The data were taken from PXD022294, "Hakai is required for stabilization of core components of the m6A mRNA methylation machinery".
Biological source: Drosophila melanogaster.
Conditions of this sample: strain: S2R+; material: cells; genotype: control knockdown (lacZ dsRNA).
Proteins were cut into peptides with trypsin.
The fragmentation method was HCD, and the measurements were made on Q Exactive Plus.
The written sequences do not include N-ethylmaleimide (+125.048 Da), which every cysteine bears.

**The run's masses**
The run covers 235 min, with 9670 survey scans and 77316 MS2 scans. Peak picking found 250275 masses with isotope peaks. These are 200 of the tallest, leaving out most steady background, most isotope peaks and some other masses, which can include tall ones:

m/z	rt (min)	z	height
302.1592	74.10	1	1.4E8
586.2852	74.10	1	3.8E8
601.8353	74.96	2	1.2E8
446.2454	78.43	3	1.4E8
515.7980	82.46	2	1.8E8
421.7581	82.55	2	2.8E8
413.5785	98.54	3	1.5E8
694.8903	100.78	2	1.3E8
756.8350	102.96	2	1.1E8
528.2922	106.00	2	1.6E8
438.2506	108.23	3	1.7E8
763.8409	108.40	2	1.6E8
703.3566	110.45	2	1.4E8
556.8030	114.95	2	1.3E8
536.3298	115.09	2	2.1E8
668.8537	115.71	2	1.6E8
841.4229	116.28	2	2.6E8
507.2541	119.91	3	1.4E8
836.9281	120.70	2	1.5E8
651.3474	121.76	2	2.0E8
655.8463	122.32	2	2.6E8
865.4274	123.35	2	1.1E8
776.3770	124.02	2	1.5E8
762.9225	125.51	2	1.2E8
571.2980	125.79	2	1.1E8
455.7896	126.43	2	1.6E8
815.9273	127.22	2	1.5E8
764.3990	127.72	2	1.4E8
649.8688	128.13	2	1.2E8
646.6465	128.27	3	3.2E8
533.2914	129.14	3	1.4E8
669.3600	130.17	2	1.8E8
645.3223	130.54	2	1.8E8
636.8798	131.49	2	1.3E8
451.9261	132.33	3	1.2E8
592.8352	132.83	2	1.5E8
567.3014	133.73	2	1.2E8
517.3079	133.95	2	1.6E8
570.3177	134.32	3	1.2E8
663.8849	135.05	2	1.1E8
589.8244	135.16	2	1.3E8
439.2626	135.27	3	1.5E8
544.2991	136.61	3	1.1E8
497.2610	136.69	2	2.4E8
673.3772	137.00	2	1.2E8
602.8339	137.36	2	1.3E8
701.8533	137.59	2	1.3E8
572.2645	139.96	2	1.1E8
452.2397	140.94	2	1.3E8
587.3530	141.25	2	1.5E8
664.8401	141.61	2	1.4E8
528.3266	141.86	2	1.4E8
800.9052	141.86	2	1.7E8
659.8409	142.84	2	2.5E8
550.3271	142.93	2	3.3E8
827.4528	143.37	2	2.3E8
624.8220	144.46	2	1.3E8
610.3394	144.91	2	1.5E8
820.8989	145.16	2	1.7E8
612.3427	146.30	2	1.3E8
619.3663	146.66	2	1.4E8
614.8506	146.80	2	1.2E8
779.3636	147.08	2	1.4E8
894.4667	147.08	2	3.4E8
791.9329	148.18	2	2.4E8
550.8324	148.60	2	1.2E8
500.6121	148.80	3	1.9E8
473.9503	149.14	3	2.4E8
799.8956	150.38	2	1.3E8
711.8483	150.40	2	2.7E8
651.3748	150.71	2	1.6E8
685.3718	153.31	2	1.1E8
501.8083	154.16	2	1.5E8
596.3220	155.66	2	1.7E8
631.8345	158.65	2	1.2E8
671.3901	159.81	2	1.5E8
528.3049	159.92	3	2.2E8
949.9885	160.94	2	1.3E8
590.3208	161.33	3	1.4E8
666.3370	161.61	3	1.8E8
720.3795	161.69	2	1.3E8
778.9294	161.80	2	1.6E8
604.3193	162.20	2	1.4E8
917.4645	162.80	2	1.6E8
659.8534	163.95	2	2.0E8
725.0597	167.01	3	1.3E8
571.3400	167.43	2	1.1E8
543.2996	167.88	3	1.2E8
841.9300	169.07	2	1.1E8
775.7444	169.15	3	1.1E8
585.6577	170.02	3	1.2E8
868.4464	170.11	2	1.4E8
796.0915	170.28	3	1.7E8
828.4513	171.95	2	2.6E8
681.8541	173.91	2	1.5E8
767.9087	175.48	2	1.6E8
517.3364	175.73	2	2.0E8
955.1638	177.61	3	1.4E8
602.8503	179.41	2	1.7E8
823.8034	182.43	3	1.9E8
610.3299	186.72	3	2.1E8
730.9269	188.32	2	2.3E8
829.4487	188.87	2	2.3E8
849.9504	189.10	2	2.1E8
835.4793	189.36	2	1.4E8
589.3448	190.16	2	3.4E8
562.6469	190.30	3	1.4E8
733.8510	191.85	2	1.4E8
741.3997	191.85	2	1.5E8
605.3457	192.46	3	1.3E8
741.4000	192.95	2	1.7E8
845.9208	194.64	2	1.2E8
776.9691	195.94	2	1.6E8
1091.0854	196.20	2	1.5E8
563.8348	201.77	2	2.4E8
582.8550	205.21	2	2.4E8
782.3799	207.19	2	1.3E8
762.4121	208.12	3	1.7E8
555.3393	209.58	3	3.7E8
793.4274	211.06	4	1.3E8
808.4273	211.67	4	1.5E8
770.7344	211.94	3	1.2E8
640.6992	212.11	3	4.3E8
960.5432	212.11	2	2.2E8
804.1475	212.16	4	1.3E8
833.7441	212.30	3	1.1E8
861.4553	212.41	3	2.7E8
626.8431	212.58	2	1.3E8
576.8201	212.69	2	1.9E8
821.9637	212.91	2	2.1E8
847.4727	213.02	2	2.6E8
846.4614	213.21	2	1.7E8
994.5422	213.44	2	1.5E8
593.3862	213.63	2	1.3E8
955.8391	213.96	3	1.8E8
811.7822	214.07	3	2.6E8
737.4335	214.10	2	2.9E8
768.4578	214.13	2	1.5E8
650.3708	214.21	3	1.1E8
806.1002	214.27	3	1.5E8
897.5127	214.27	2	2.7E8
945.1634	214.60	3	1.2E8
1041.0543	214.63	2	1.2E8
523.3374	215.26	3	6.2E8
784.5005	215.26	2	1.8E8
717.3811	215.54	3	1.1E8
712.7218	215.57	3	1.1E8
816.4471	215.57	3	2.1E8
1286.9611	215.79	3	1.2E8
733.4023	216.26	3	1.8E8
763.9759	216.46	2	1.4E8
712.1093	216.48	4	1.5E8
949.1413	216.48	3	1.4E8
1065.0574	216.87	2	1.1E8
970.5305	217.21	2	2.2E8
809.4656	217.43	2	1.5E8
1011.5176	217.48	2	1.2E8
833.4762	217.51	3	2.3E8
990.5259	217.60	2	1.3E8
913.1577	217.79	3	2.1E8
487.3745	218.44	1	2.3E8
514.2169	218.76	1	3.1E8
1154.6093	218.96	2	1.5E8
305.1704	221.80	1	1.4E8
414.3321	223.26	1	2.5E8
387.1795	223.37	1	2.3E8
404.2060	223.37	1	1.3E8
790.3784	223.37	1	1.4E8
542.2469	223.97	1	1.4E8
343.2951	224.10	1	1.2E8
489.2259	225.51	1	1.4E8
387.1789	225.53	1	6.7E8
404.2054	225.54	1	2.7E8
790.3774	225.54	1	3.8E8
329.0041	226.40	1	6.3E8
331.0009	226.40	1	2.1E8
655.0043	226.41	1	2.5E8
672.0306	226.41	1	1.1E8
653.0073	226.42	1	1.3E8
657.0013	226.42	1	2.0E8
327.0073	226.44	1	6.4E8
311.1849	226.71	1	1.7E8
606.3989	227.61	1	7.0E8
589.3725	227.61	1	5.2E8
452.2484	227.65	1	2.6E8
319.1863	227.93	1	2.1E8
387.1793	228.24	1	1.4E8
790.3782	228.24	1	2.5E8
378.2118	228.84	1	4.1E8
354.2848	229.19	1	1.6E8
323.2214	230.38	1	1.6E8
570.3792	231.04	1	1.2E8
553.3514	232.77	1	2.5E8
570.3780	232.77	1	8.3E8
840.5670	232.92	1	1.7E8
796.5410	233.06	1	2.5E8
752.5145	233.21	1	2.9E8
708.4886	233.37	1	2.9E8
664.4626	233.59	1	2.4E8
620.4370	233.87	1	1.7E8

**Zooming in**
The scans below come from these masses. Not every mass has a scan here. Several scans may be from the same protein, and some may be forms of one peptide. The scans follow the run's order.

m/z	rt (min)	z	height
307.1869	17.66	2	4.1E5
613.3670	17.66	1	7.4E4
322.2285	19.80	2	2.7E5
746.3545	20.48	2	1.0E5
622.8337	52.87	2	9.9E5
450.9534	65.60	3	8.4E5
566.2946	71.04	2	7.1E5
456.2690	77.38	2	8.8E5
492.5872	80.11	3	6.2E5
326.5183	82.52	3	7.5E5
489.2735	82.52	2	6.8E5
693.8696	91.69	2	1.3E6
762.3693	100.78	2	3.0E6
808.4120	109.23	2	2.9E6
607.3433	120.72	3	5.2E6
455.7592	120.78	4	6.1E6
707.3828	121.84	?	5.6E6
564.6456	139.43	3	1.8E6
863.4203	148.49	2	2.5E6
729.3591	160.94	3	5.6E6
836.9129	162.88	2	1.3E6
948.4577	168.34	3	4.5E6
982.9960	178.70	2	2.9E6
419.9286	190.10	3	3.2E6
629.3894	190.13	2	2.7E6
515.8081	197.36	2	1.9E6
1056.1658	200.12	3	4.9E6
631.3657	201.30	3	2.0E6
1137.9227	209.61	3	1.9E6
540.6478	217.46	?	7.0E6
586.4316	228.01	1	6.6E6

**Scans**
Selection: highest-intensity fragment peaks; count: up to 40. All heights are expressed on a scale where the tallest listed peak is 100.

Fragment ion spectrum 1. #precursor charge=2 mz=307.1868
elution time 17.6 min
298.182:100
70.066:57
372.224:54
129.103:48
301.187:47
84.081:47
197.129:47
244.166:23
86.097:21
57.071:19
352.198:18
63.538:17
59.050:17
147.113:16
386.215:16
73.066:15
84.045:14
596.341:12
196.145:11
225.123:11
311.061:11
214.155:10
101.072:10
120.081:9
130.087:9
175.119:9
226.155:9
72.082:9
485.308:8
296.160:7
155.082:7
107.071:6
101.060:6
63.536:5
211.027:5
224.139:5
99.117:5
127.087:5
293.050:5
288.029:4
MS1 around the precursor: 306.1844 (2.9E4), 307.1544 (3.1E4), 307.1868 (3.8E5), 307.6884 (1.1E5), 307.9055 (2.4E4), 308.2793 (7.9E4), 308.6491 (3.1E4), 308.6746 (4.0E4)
What each peak is: y1 (147.113), y2 (244.166), y3 (301.187), y4 (372.224), y5 (485.308), y1-H2O (129.103), y1-NH3 (130.087), y2-H2O (226.155), b3-H2O (224.139), b5-H2O (352.198), a2 (101.072), a3 (214.155), precursor-H2O^2 (298.182), int. GP-CO (127.087), int. GP (155.082), P immonium (70.066), K-NH3 immonium (84.081), L/I immonium (86.097)
Ranked matches:
1. AGLAGPK	good
Protein: ZP domain-containing protein (Dmel\CG15020, Q9VZC5)

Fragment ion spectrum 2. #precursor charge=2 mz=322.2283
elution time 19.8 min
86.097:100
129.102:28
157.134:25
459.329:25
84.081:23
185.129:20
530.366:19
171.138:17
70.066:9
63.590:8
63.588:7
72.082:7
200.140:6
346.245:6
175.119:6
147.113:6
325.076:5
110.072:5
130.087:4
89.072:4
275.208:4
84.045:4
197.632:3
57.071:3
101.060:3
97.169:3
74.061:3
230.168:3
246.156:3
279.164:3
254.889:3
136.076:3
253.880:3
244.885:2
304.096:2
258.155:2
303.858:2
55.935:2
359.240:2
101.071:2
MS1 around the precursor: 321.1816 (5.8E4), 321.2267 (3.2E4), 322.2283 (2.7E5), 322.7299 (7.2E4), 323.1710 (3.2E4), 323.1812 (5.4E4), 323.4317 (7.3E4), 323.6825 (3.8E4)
What each peak is: -
Ranked matches: unidentified

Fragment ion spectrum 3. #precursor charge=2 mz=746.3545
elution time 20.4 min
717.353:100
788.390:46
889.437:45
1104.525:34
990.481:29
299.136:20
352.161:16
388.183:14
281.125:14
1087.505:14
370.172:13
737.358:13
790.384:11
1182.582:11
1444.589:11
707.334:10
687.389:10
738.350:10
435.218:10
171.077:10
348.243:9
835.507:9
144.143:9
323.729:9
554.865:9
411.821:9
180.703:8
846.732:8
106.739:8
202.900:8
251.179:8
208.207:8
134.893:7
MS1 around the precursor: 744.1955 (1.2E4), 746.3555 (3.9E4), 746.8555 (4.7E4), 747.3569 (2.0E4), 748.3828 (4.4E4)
What each peak is: y5 (435.218), y8 (717.353), y9 (788.390), y10 (889.437), y11 (990.481), y12 (1104.525), b5 (388.183), y12-NH3 (1087.505), b4-H2O (299.136), b5-H2O (370.172)
Ranked matches:
1. GASTANTTAPNASGGSK	good
Protein: Protein suppressor of sable (su(sable), P22293)

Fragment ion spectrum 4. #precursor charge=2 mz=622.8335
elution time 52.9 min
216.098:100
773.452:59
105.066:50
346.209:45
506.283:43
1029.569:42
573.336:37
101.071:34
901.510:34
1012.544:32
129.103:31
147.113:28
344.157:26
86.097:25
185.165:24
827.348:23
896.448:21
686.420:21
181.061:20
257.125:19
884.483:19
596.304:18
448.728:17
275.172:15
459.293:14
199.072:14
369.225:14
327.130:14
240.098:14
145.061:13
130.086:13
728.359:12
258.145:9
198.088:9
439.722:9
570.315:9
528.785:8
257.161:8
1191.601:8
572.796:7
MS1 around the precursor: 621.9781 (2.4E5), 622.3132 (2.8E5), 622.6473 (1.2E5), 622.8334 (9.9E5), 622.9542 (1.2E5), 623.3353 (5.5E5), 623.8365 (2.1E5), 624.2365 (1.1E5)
What each peak is: y1 (147.113), y2 (275.172), y3 (346.209), y4 (459.293), y5 (573.336), y6 (686.420), y7 (773.452), y8 (901.510), y9 (1029.569), b2 (216.098), b3 (344.157), y1-H2O (129.103), y1-NH3 (130.086), y2-H2O (257.161), y2-NH3 (258.145), y8-NH3 (884.483), y9-NH3 (1012.544), y9-H2O^2 (506.283), y10-H2O^2 (570.315), b2-H2O (198.088), b2-NH3 (199.072), b3-NH3 (327.130), int. QQ (257.125), L/I immonium (86.097), Q immonium (101.071)
Ranked matches:
1. SQQQSINIAQK	firm
Protein: HEAT repeat-containing protein 5A (Heatr5, A0A0B4KGF6)
Apparently also in the isolation window: SGSGAGQKPPTPATEEPPR [z=3] - b2 (145.061), y3 (369.225), y6 (728.359), y8 (896.448), y11 (1191.601)

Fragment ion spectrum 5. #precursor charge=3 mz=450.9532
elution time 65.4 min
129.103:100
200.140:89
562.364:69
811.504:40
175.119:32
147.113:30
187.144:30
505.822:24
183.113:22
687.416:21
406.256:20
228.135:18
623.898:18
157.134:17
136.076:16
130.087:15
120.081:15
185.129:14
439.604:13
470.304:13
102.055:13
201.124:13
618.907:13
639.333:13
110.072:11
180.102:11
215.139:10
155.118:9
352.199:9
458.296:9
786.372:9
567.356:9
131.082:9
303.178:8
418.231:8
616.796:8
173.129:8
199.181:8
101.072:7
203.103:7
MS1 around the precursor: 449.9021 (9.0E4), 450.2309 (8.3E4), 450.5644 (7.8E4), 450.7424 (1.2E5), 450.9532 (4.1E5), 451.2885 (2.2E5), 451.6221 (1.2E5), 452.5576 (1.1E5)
What each peak is: y1 (147.113), y4 (458.296), y7 (811.504), y7^2 (406.256), y8^2 (470.304), y9^2 (505.822), y10^2 (562.364), y11^2 (618.907), b2 (228.135), y1-H2O (129.103), y1-NH3 (130.087), a2 (200.140), int. LA-CO (157.134), int. LA (185.129), int. TI-CO (187.144), int. TI (215.139), Q immonium (101.072)
Ranked matches:
1. NLLAKPQKPTIK	firm
Protein: HEAT repeat-containing protein 5A (Heatr5, A0A0B4KGF6)

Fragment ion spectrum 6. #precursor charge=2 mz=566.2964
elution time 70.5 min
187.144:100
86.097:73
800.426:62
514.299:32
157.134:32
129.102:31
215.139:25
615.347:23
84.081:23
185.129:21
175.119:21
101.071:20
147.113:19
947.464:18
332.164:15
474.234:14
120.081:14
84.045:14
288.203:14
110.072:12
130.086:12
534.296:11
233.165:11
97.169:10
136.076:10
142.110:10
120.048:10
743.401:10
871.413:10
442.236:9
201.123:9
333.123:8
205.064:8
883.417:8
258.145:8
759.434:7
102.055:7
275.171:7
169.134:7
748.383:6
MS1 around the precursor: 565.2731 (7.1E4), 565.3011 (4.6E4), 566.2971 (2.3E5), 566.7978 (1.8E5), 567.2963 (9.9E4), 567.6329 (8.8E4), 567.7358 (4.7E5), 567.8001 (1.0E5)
What each peak is: y1 (175.119), y2 (288.203), y4 (514.299), y5 (615.347), y6 (743.401), y7 (800.426), y8 (947.464), y8^2 (474.234), b2 (185.129), b3 (332.164), y8-CH4SO^2 (442.236), a2 (157.134), precursor-CH4SO^2 (534.296), int. M[+15.9949]G (205.064), int. M[+15.9949]GQ (333.123), E-H2O immonium (84.045), L/I immonium (86.097), Q immonium (101.071), E immonium (102.055)
Ranked matches:
1. ALM[+15.9949]GQTPELR	firm
Protein: HEAT repeat-containing protein 5A (Heatr5, A0A0B4KGF6)

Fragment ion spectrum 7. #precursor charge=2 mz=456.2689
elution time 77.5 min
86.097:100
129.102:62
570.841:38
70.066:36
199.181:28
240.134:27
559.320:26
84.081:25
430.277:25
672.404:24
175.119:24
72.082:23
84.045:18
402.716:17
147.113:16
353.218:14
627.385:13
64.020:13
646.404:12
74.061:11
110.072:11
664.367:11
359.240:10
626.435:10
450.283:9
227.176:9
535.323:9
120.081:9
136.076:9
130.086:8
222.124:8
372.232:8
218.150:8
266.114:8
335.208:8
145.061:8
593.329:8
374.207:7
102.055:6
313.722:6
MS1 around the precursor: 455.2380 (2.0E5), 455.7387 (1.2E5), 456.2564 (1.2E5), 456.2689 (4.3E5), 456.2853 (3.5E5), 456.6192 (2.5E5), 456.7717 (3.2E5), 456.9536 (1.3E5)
What each peak is: y1 (175.119), y3 (359.240), y4 (430.277), y5 (559.320), y6 (672.404), b2 (240.134), b3 (353.218), b2-H2O (222.124), b3-H2O (335.208), a1 (84.045), K-NH3 immonium (84.081), L/I immonium (86.097), E immonium (102.055)
Ranked matches:
1. [-17.0265]-QKLEAAIR	firm
Protein: HEAT repeat-containing protein 5A (Heatr5, A0A0B4KGF6)

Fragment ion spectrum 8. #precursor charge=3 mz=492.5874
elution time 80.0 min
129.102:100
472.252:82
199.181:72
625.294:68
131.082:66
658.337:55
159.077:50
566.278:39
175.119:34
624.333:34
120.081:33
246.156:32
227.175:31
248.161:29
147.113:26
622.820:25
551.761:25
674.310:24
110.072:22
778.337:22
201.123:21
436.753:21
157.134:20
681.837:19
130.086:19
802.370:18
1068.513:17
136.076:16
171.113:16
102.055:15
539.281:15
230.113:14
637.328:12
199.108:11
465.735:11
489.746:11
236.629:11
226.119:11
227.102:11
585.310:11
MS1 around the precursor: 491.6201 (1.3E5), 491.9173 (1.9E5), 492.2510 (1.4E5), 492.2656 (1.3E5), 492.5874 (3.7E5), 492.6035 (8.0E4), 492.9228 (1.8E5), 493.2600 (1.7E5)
What each peak is: y1 (175.119), y2 (246.156), y4 (472.252), y4^2 (236.629), y6 (674.310), y7 (802.370), y8^2 (465.735), y10^2 (551.761), y11^2 (625.294), y12^2 (681.837), b2 (227.175), a2 (199.181), E immonium (102.055), F immonium (120.081)
Ranked matches:
1. ILFGDKQSDPEAR	firm
Protein: Protein suppressor of sable (su(sable), P22293)

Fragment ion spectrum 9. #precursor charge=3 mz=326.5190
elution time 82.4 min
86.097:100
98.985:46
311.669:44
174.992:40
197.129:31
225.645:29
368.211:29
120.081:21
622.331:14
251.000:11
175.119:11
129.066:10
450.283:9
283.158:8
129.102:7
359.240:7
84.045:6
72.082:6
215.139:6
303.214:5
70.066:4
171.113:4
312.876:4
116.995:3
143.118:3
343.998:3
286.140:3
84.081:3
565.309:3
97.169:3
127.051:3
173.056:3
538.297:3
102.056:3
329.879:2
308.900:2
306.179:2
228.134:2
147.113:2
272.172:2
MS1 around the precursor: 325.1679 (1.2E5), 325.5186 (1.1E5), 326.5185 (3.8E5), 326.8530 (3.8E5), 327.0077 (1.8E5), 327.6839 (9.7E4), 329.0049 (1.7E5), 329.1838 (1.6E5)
What each peak is: y1 (175.119), y2 (303.214), y3 (450.283), y3^2 (225.645), y4 (565.309), y4^2 (283.158), y5 (622.331), y5^2 (311.669), y6^2 (368.211), a1 (102.056), a2 (215.139), int. LG-CO (143.118), int. LG (171.113), int. GD (173.056), int. LGD (286.140), E-H2O immonium (84.045), K-NH3 immonium (84.081), L/I immonium (86.097), F immonium (120.081)
Ranked matches:
1. EILGDFKR	firm
Protein: Protein suppressor of sable (su(sable), P22293)

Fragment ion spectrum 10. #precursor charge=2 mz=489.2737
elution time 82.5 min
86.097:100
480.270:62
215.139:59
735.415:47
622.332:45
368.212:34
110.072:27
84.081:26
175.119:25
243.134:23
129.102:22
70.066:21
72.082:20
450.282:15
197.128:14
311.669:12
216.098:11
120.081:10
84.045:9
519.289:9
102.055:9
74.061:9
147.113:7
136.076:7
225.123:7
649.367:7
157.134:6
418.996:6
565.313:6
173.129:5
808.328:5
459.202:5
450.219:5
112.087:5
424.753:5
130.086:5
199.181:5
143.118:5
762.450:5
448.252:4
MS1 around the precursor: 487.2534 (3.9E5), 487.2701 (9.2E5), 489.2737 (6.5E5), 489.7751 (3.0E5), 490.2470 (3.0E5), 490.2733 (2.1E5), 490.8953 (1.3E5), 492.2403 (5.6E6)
Same neutral mass as scan 9, at another charge and at about the same time. The peaks in common include that scan's y1, y3, y4, y5, y5^2 and y6^2.
What each peak is: y1 (175.119), y3 (450.282), y4 (565.313), y5 (622.332), y5^2 (311.669), y6 (735.415), y6^2 (368.212), y7^2 (424.753), b2 (243.134), b2-H2O (225.123), a1 (102.055), a2 (215.139), precursor-H2O^2 (480.270), E-H2O immonium (84.045), K-NH3 immonium (84.081), L/I immonium (86.097), R-NH3 immonium (112.087), F immonium (120.081)
Ranked matches:
1. EILGDFKR	firm
Protein: Protein suppressor of sable (su(sable), P22293)

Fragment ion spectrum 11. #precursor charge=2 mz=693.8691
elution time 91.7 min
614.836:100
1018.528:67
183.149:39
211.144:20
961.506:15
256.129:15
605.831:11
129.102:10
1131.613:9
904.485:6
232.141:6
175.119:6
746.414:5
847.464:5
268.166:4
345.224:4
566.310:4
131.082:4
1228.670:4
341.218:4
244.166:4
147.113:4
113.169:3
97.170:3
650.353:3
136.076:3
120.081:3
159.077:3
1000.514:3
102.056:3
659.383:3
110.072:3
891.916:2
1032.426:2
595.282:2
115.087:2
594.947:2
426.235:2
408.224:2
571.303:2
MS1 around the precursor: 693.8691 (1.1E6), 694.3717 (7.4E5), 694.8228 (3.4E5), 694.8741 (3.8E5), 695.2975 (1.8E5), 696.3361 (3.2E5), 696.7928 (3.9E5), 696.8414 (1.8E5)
What each peak is: y1 (175.119), y2 (232.141), y3 (345.224), y6 (659.383), y7 (746.414), y8 (847.464), y9 (904.485), y10 (961.506), y11 (1018.528), y12 (1131.613), y12^2 (566.310), y13 (1228.670), y13^2 (614.836), y14^2 (650.353), b2 (159.077), b3 (256.129), b5 (426.235), y11-H2O (1000.514), y13-H2O^2 (605.831), b5-H2O (408.224), a2 (131.082), int. PI-CO (183.149), int. PI (211.144), int. PIG (268.166)
Ranked matches:
1. SAPIGGGTSTNVLGR	firm
Protein: Protein suppressor of sable (su(sable), P22293)

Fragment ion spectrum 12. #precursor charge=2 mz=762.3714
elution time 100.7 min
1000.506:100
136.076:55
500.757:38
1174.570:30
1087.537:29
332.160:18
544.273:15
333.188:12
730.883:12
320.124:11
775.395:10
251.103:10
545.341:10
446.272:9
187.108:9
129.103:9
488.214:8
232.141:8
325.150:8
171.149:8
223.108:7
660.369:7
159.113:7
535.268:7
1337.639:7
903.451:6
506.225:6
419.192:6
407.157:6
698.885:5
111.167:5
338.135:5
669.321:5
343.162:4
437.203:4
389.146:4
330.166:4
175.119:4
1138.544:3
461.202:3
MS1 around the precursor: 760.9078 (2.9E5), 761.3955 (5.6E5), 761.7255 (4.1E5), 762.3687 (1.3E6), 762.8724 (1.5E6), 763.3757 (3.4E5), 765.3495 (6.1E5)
What each peak is: y1 (175.119), y2 (232.141), y3 (333.188), y4 (446.272), y5 (545.341), y6 (660.369), y7 (775.395), y8 (903.451), y9 (1000.506), y9^2 (500.757), y10 (1087.537), y10^2 (544.273), y11 (1174.570), y12 (1337.639), y12^2 (669.321), b2 (187.108), b4 (437.203), y10-H2O^2 (535.268), b3-H2O (332.160), b4-H2O (419.192), b5-H2O (506.225), a2 (159.113), int. SY-CO (223.108), int. SY (251.103), int. SYS-H2O (320.124), int. SYS (338.135), Y immonium (136.076)
Ranked matches:
1. VSYSSPQDDVLTGR	firm
Protein: Major facilitator superfamily transporter 17, isoform F (MFS17, Q494G7)

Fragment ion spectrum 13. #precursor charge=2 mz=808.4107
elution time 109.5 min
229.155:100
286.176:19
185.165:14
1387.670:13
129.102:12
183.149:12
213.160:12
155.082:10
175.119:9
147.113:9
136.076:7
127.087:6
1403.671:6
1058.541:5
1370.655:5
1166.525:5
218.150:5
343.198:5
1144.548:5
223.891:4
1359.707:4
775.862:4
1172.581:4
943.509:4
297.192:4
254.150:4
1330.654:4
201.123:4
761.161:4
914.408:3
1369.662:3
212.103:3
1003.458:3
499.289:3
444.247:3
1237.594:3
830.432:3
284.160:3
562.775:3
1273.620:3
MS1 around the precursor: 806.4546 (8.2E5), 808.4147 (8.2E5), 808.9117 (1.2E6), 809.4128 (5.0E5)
What each peak is: y2 (229.155), y3 (286.176), y4 (343.198), y5 (444.247), y11 (1144.548), y14 (1403.671), b2 (213.160), b8 (830.432), b9 (943.509), b10 (1058.541), b11 (1172.581), b12 (1273.620), b13 (1330.654), b14 (1387.670), b14-H2O (1369.662), b14-NH3 (1370.655), a2 (185.165), int. GP-CO (127.087), int. GP (155.082), int. LS (201.123), int. GGP (212.103)
Ranked matches:
1. VLSTAKDDLDNTGGPI	firm
Protein: Major facilitator superfamily transporter 17, isoform F (MFS17, Q494G7)

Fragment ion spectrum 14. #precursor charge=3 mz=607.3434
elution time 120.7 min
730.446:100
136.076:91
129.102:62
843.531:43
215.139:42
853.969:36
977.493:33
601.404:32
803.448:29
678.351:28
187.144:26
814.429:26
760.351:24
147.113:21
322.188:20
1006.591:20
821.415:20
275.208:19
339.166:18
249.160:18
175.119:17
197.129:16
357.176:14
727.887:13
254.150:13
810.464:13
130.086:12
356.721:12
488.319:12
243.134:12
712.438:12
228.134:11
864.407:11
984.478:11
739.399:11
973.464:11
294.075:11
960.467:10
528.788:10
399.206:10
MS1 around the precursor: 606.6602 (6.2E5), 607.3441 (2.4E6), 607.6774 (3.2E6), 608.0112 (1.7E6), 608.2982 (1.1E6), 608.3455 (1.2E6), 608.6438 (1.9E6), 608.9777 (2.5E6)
What each peak is: y1 (147.113), y2 (275.208), y4 (488.319), y5 (601.404), y6 (730.446), y7 (843.531), y8 (1006.591), y12^2 (739.399), y13^2 (803.448), y14^2 (853.969), b2 (215.139), b7 (814.429), b8 (977.493), y1-H2O (129.102), y1-NH3 (130.086), y6-H2O (712.438), y6-H2O^2 (356.721), b2-H2O (197.129), b7-NH3^2 (399.206), b8-NH3 (960.467), a2 (187.144), int. LN (228.134), int. EL (243.134), int. ELN-H2O (339.166), int. ELN (357.176), Y immonium (136.076)
Ranked matches:
1. ITKDELNYIELNVKK	firm
Protein: Major facilitator superfamily transporter 17, isoform F (MFS17, Q494G7)

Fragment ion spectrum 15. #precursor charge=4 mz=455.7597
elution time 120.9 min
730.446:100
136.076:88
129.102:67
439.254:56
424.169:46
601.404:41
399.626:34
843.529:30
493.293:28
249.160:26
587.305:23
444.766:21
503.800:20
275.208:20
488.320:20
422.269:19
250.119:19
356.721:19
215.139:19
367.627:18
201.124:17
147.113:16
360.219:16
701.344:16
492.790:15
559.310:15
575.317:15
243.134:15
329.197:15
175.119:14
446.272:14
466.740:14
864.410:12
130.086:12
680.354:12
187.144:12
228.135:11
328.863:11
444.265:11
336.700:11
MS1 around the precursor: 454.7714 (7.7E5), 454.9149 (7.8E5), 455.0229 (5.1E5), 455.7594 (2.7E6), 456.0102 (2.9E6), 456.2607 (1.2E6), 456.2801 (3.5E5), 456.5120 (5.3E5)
Same neutral mass as scan 14, at another charge and at about the same time. Recurring here: that scan's b2, y1, y2, y4, y5, y6 and y7.
What each peak is: y1 (147.113), y2 (275.208), y4 (488.320), y5 (601.404), y6 (730.446), y7 (843.529), y7^2 (422.269), y8^2 (503.800), b2 (215.139), b5 (587.305), y1-H2O (129.102), y1-NH3 (130.086), y6-H2O^2 (356.721), a2 (187.144), a5 (559.310), int. LN (228.135), int. EL (243.134), Y immonium (136.076)
Ranked matches:
1. ITKDELNYIELNVKK	firm
Protein: Major facilitator superfamily transporter 17, isoform F (MFS17, Q494G7)

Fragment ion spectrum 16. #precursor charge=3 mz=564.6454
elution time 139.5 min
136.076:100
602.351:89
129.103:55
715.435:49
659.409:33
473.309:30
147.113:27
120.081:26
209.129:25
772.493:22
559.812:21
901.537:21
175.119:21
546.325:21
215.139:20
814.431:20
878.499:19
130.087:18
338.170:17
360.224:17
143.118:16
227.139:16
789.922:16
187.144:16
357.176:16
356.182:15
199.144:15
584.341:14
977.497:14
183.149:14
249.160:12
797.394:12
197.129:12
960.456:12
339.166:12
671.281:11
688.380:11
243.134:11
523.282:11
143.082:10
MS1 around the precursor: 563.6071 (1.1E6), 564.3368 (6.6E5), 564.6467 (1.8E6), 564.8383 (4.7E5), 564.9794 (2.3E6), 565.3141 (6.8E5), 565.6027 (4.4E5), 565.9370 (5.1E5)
Against scan 14, the neutral mass is about 128.09 Da lighter. Shared peaks include that scan's b2, b7, b8 and y1. Moved by the same mass: scan 14's y4 to 360.224 (y3 here), y5 to 473.309 (y4 here), y6 to 602.351 (y5 here), y7 to 715.435 (y6 here), y8 to 878.499 (y7 here).
What each peak is: y1 (147.113), y3 (360.224), y4 (473.309), y5 (602.351), y6 (715.435), y7 (878.499), y13^2 (789.922), b2 (215.139), b7 (814.431), b8 (977.497), y1-H2O (129.103), y1-NH3 (130.087), y5-H2O (584.341), b2-H2O (197.129), a2 (187.144), int. EL (243.134), int. ELN-H2O (339.166), int. ELN (357.176), Y immonium (136.076)
Ranked matches:
1. ITKDELNYIELNVK	firm
Protein: Major facilitator superfamily transporter 17, isoform F (MFS17, Q494G7)

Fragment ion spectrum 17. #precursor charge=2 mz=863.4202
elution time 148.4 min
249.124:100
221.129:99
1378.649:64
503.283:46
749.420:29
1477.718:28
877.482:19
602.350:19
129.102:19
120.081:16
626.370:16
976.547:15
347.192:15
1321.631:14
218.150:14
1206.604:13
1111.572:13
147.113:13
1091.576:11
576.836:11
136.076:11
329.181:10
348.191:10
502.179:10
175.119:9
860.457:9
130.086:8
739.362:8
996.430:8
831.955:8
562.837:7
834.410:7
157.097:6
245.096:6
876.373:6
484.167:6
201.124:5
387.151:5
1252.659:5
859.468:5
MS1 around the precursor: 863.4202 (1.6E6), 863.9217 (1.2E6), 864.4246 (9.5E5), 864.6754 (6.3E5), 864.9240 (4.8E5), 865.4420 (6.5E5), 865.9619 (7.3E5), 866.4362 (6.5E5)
What each peak is: y1 (147.113), y2 (218.150), y3 (347.192), y5 (503.283), y6 (602.350), y7 (749.420), y8 (877.482), y9 (976.547), y10 (1091.576), y11 (1206.604), y12 (1321.631), y13 (1378.649), y14 (1477.718), y14^2 (739.362), b2 (249.124), b3 (348.191), y1-H2O (129.102), y1-NH3 (130.086), y2-NH3 (201.124), y3-H2O (329.181), y8-H2O (859.468), y8-NH3 (860.457), a2 (221.129), int. VG (157.097), int. VGDD (387.151), F immonium (120.081)
Ranked matches:
1. TFVGDDDVQFVGVEAK	firm
Protein: Protein suppressor of sable (su(sable), P22293)

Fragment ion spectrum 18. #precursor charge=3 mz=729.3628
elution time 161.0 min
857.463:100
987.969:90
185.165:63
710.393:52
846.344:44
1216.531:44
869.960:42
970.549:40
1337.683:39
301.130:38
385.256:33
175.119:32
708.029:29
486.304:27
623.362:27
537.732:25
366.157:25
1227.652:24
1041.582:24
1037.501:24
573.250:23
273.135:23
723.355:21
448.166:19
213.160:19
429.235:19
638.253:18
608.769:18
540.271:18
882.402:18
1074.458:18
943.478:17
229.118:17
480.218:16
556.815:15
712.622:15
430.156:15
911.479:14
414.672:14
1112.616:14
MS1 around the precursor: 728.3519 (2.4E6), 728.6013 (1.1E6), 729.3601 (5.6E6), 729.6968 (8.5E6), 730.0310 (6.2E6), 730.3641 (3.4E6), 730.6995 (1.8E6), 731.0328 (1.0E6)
What each peak is: y1 (175.119), y3 (385.256), y4 (486.304), y5 (623.362), y6 (710.393), y7 (857.463), y7^2 (429.235), y8 (970.549), y9 (1041.582), y10 (1112.616), y10^2 (556.815), y11 (1227.652), y16^2 (869.960), y17^2 (943.478), b2 (301.130), b3 (448.166), b7 (846.344), b8^2 (480.218), b9 (1074.458), b9^2 (537.732), b10^2 (573.250), b11 (1216.531), b11^2 (608.769), y17-CH4SO^2 (911.479), b3-H2O (430.156), b7-H2O^2 (414.672), a2 (273.135), precursor-CH4SO^3 (708.029), precursor-H2O^3 (723.355), int. ID (229.118)
Ranked matches:
1. HYM[+15.9949]PATEIDAAIFSHTPIR	firm
Protein: Protein suppressor of sable (su(sable), P22293)

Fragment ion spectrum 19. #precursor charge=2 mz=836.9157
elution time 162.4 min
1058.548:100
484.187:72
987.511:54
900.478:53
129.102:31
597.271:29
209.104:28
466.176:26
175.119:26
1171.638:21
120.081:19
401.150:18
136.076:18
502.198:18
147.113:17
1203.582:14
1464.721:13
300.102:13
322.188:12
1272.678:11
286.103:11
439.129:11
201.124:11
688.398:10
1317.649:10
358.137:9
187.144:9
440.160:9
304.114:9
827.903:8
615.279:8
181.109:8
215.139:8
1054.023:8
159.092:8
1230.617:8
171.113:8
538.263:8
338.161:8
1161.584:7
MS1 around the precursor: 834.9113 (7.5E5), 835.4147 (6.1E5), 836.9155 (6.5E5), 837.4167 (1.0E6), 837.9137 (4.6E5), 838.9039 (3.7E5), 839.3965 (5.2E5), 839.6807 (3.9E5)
What each peak is: y1 (175.119), y6 (688.398), y8 (900.478), y9 (987.511), y10 (1058.548), y11 (1171.638), y12 (1272.678), b2 (300.102), b3 (401.150), b4 (502.198), b5 (615.279), b4-H2O (484.187), b5-H2O (597.271), precursor-H2O^2 (827.903), int. AV (171.113), int. TI-CO (187.144), int. TI (215.139)
Ranked matches:
1. CATTIASPDLETAVR	firm
Protein: Protein suppressor of sable (su(sable), P22293)

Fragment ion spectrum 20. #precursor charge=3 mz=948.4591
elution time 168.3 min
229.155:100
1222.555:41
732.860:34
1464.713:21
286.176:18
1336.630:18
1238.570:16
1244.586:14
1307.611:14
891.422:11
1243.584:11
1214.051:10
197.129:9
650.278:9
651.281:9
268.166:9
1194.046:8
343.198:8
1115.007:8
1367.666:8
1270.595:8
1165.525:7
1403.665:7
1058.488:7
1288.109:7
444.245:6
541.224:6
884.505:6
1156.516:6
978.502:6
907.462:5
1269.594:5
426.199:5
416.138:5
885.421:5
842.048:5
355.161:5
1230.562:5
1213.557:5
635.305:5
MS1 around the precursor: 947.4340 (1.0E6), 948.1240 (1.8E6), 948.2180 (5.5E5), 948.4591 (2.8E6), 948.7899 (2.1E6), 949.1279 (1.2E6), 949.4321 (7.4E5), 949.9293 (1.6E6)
What each peak is: y2 (229.155), y3 (286.176), y4 (343.198), y5 (444.245), y14 (1403.665), y24^2 (1238.570), y25^2 (1288.109), y26^2 (1336.630), y26^3 (891.422), b3 (268.166), b26^2 (1307.611), b25-NH3^2 (1270.595), int. PV (197.129), int. PVND (426.199), int. PVNDD (541.224)
Ranked matches:
1. GLPVNDDSDEGKVLSTAKDDLDNTGGPI as its M+1 isotope	good
Protein: Major facilitator superfamily transporter 17, isoform F (MFS17, Q494G7)

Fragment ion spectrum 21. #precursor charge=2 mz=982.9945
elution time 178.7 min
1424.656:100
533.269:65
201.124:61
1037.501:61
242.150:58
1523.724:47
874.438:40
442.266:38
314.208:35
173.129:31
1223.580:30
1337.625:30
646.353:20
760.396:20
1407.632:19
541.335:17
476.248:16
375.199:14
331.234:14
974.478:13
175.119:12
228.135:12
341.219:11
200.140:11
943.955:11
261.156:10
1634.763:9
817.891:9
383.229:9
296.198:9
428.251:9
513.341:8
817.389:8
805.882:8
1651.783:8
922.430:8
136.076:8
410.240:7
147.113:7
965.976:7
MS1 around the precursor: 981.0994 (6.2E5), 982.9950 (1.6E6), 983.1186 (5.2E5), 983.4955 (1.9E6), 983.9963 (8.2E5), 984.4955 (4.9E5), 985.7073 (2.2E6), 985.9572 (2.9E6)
What each peak is: y1 (147.113), y2 (261.156), y3 (375.199), y4 (476.248), y5 (533.269), y6 (646.353), y7 (760.396), y8 (874.438), y9 (1037.501), y10 (1223.580), y11 (1337.625), y12 (1424.656), y13 (1523.724), y14 (1651.783), b2 (201.124), b3 (314.208), b4 (442.266), b5 (541.335), y12-NH3 (1407.632), y14-NH3 (1634.763), y14-H2O^2 (817.389), b3-H2O (296.198), a2 (173.129), a5 (513.341), precursor-NH3^2 (974.478), int. QV-CO (200.140), int. QV (228.135), int. LQ (242.150), int. LQV (341.219), int. LQVS (428.251), Y immonium (136.076), y14-H2O^2 iso1 (817.891)
Ranked matches:
1. SLLQVSNWYNNLGTNNK	firm
Protein: Protein suppressor of sable (su(sable), P22293)

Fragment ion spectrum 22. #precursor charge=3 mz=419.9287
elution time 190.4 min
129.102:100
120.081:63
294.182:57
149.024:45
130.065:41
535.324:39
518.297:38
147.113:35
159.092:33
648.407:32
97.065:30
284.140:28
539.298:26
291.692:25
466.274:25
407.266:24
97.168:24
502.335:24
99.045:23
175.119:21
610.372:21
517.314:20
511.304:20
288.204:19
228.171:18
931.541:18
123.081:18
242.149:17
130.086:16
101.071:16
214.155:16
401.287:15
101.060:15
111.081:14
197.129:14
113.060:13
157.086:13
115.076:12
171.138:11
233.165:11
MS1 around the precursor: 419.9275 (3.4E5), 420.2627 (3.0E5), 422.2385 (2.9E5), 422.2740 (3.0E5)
What each peak is: y1 (147.113), y2 (294.182), y3 (407.266), y4 (535.324), y5 (648.407), y7 (931.541), y7^2 (466.274), b2 (228.171), b5 (610.372), y1-H2O (129.102), y1-NH3 (130.086), y4-H2O (517.314), y4-NH3 (518.297), int. VP (197.129), int. LQ-CO (214.155), int. LQ (242.149), int. PW (284.140), int. KVPW (511.304), Q immonium (101.071), F immonium (120.081), W immonium (159.092)
Ranked matches:
1. VKVPWLQIFK	firm
Protein: Major facilitator superfamily transporter 17, isoform F (MFS17, Q494G7)

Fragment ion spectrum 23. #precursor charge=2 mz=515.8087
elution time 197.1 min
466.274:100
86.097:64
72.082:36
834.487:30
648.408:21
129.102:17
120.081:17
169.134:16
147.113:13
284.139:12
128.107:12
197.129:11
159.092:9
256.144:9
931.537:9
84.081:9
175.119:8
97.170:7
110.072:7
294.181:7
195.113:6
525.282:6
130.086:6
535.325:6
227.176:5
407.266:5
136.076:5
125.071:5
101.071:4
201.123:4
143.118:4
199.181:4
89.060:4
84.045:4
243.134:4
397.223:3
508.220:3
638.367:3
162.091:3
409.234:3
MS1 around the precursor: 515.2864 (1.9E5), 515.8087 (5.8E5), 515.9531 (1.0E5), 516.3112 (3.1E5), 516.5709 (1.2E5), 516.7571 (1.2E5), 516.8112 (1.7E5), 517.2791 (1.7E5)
Compared with scan 22, this peptide measures about 227.16 Da lighter. The peaks in common include scan 22's y1, y2, y3, y4, y5, y7 and y7^2.
What each peak is: y1 (147.113), y2 (294.181), y3 (407.266), y4 (535.325), y5 (648.408), y6 (834.487), y7 (931.537), y7^2 (466.274), b2 (197.129), y1-H2O (129.102), y1-NH3 (130.086), y6-NH3^2 (409.234), a2 (169.134), int. PW-CO (256.144), int. PW (284.139), int. PWL (397.223), int. PWLQ (525.282), int. PWLQI (638.367), V immonium (72.082), Q-NH3 immonium (84.045), K-NH3 immonium (84.081), L/I immonium (86.097), Q immonium (101.071), F immonium (120.081), W immonium (159.092)
Ranked matches:
1. VPWLQIFK	firm
Protein: Major facilitator superfamily transporter 17, isoform F (MFS17, Q494G7)

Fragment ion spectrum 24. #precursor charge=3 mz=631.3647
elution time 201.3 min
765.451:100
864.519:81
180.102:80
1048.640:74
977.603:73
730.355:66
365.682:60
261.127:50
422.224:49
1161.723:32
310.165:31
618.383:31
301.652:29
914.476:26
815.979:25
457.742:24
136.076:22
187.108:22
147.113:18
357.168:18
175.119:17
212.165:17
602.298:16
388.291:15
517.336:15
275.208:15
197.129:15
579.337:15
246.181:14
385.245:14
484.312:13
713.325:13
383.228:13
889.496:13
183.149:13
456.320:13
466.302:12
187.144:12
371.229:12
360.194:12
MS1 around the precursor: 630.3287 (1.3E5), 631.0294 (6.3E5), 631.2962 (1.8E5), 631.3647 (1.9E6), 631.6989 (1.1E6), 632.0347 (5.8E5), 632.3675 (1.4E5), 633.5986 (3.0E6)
What each peak is: y1 (147.113), y2 (275.208), y3 (388.291), y4 (517.336), y5 (618.383), y6 (765.451), y6^2 (383.228), y7 (864.519), y8 (977.603), y9 (1048.640), y10 (1161.723), y14^2 (815.979), y15^2 (889.496), b2 (261.127), b3 (360.194), b5 (602.298), b6 (730.355), b8 (914.476), b2-CH4SO (197.129), b6-NH3 (713.325), int. ELK (371.229)
Ranked matches:
1. IM[+15.9949]VNQQLALVFTELKK as its M+1 isotope	firm
Protein: Protein suppressor of sable (su(sable), P22293)

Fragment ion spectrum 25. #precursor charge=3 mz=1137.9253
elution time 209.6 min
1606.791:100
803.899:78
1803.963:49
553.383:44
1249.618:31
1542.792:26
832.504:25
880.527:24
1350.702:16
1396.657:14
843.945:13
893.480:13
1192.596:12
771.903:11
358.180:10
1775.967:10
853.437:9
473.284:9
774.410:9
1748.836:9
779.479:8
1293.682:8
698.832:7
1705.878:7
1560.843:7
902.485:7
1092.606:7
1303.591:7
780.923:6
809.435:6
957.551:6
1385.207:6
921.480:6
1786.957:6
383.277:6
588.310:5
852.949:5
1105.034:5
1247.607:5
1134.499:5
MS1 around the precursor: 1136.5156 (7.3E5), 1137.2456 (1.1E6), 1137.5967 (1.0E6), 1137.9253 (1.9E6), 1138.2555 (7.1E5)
What each peak is: y4 (473.284), y5 (588.310), y7 (774.410), y8 (921.480), y11 (1192.596), y12 (1249.618), y13 (1396.657), y13^2 (698.832), y15 (1606.791), y15^2 (803.899), y16^2 (853.437), b3 (383.277), b5 (553.383), b7 (779.479), b8 (880.527), b10 (1092.606), b12 (1293.682), b13 (1350.702), b15 (1560.843), b15^2 (780.923), b16^2 (809.435), b17^2 (852.949), b18 (1803.963), b18^2 (902.485), y15-CH4SO (1542.792), y15-CH4SO^2 (771.903), b17-H2O^2 (843.945), b18-H2O^2 (893.480), a18 (1775.967), int. PIM[+15.9949] (358.180)
Ranked matches:
1. RILGLPETPDNSGPLGSVPIM[+15.9949]GPSSFSVDNIAR as its M+2 isotope	firm
Protein: Protein suppressor of sable (su(sable), P22293)

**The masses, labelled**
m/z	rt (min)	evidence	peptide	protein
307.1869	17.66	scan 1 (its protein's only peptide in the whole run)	AGLAGPK	ZP domain-containing protein (Q9VZC5) (rests on one peptide)
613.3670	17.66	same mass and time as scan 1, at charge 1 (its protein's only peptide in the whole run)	AGLAGPK	ZP domain-containing protein (Q9VZC5) (rests on one peptide)
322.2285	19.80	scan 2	not assigned	-
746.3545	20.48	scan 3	GASTANTTAPNASGGSK	su(sable)
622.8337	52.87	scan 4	SQQQSINIAQK	Heatr5
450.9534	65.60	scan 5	NLLAKPQKPTIK	Heatr5
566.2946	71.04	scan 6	ALM[+15.9949]GQTPELR	Heatr5
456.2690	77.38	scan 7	[-17.0265]-QKLEAAIR	Heatr5
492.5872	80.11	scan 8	ILFGDKQSDPEAR	su(sable)
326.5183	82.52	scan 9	EILGDFKR	su(sable)
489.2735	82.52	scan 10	EILGDFKR	su(sable)
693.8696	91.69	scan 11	SAPIGGGTSTNVLGR	su(sable)
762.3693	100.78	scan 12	VSYSSPQDDVLTGR	MFS17
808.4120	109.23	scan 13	VLSTAKDDLDNTGGPI	MFS17
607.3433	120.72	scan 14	ITKDELNYIELNVKK	MFS17
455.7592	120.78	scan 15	ITKDELNYIELNVKK	MFS17
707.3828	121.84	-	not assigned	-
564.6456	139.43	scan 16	ITKDELNYIELNVK	MFS17
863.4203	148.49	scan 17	TFVGDDDVQFVGVEAK	su(sable)
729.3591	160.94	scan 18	HYM[+15.9949]PATEIDAAIFSHTPIR	su(sable)
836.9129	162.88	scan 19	CATTIASPDLETAVR	su(sable)
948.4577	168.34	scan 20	GLPVNDDSDEGKVLSTAKDDLDNTGGPI as its M+1 isotope	MFS17
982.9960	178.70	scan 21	SLLQVSNWYNNLGTNNK	su(sable)
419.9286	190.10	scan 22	VKVPWLQIFK	MFS17
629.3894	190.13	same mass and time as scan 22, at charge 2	VKVPWLQIFK	MFS17
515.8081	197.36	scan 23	VPWLQIFK	MFS17
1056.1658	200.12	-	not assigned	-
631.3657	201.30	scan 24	IM[+15.9949]VNQQLALVFTELKK as its M+1 isotope	su(sable)
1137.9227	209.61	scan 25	RILGLPETPDNSGPLGSVPIM[+15.9949]GPSSFSVDNIAR as its M+2 isotope	su(sable)
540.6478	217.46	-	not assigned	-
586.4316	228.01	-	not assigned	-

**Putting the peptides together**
- Scans 3, 8, 9, 10, 11, 17, 18, 19, 21, 24 and 25: 10 peptides of Protein suppressor of sable (su(sable), P22293). These scans cover residues 41-56, 400-407, 739-766, 885-903, 938-985, 1042-1058 and 1065-1097 of its 1325 residues.
- Scans 4, 5, 6 and 7: 4 peptides of HEAT repeat-containing protein 5A (Heatr5, A0A0B4KGF6). These scans cover residues 2117-2145 and 2152-2163 of its 2172 residues.
- Scans 12, 13, 14, 15, 16, 20, 22 and 23: 7 peptides of Major facilitator superfamily transporter 17, isoform F (MFS17, Q494G7). These scans cover residues 6-19, 244-258, 266-275 and 478-505 of its 505 residues.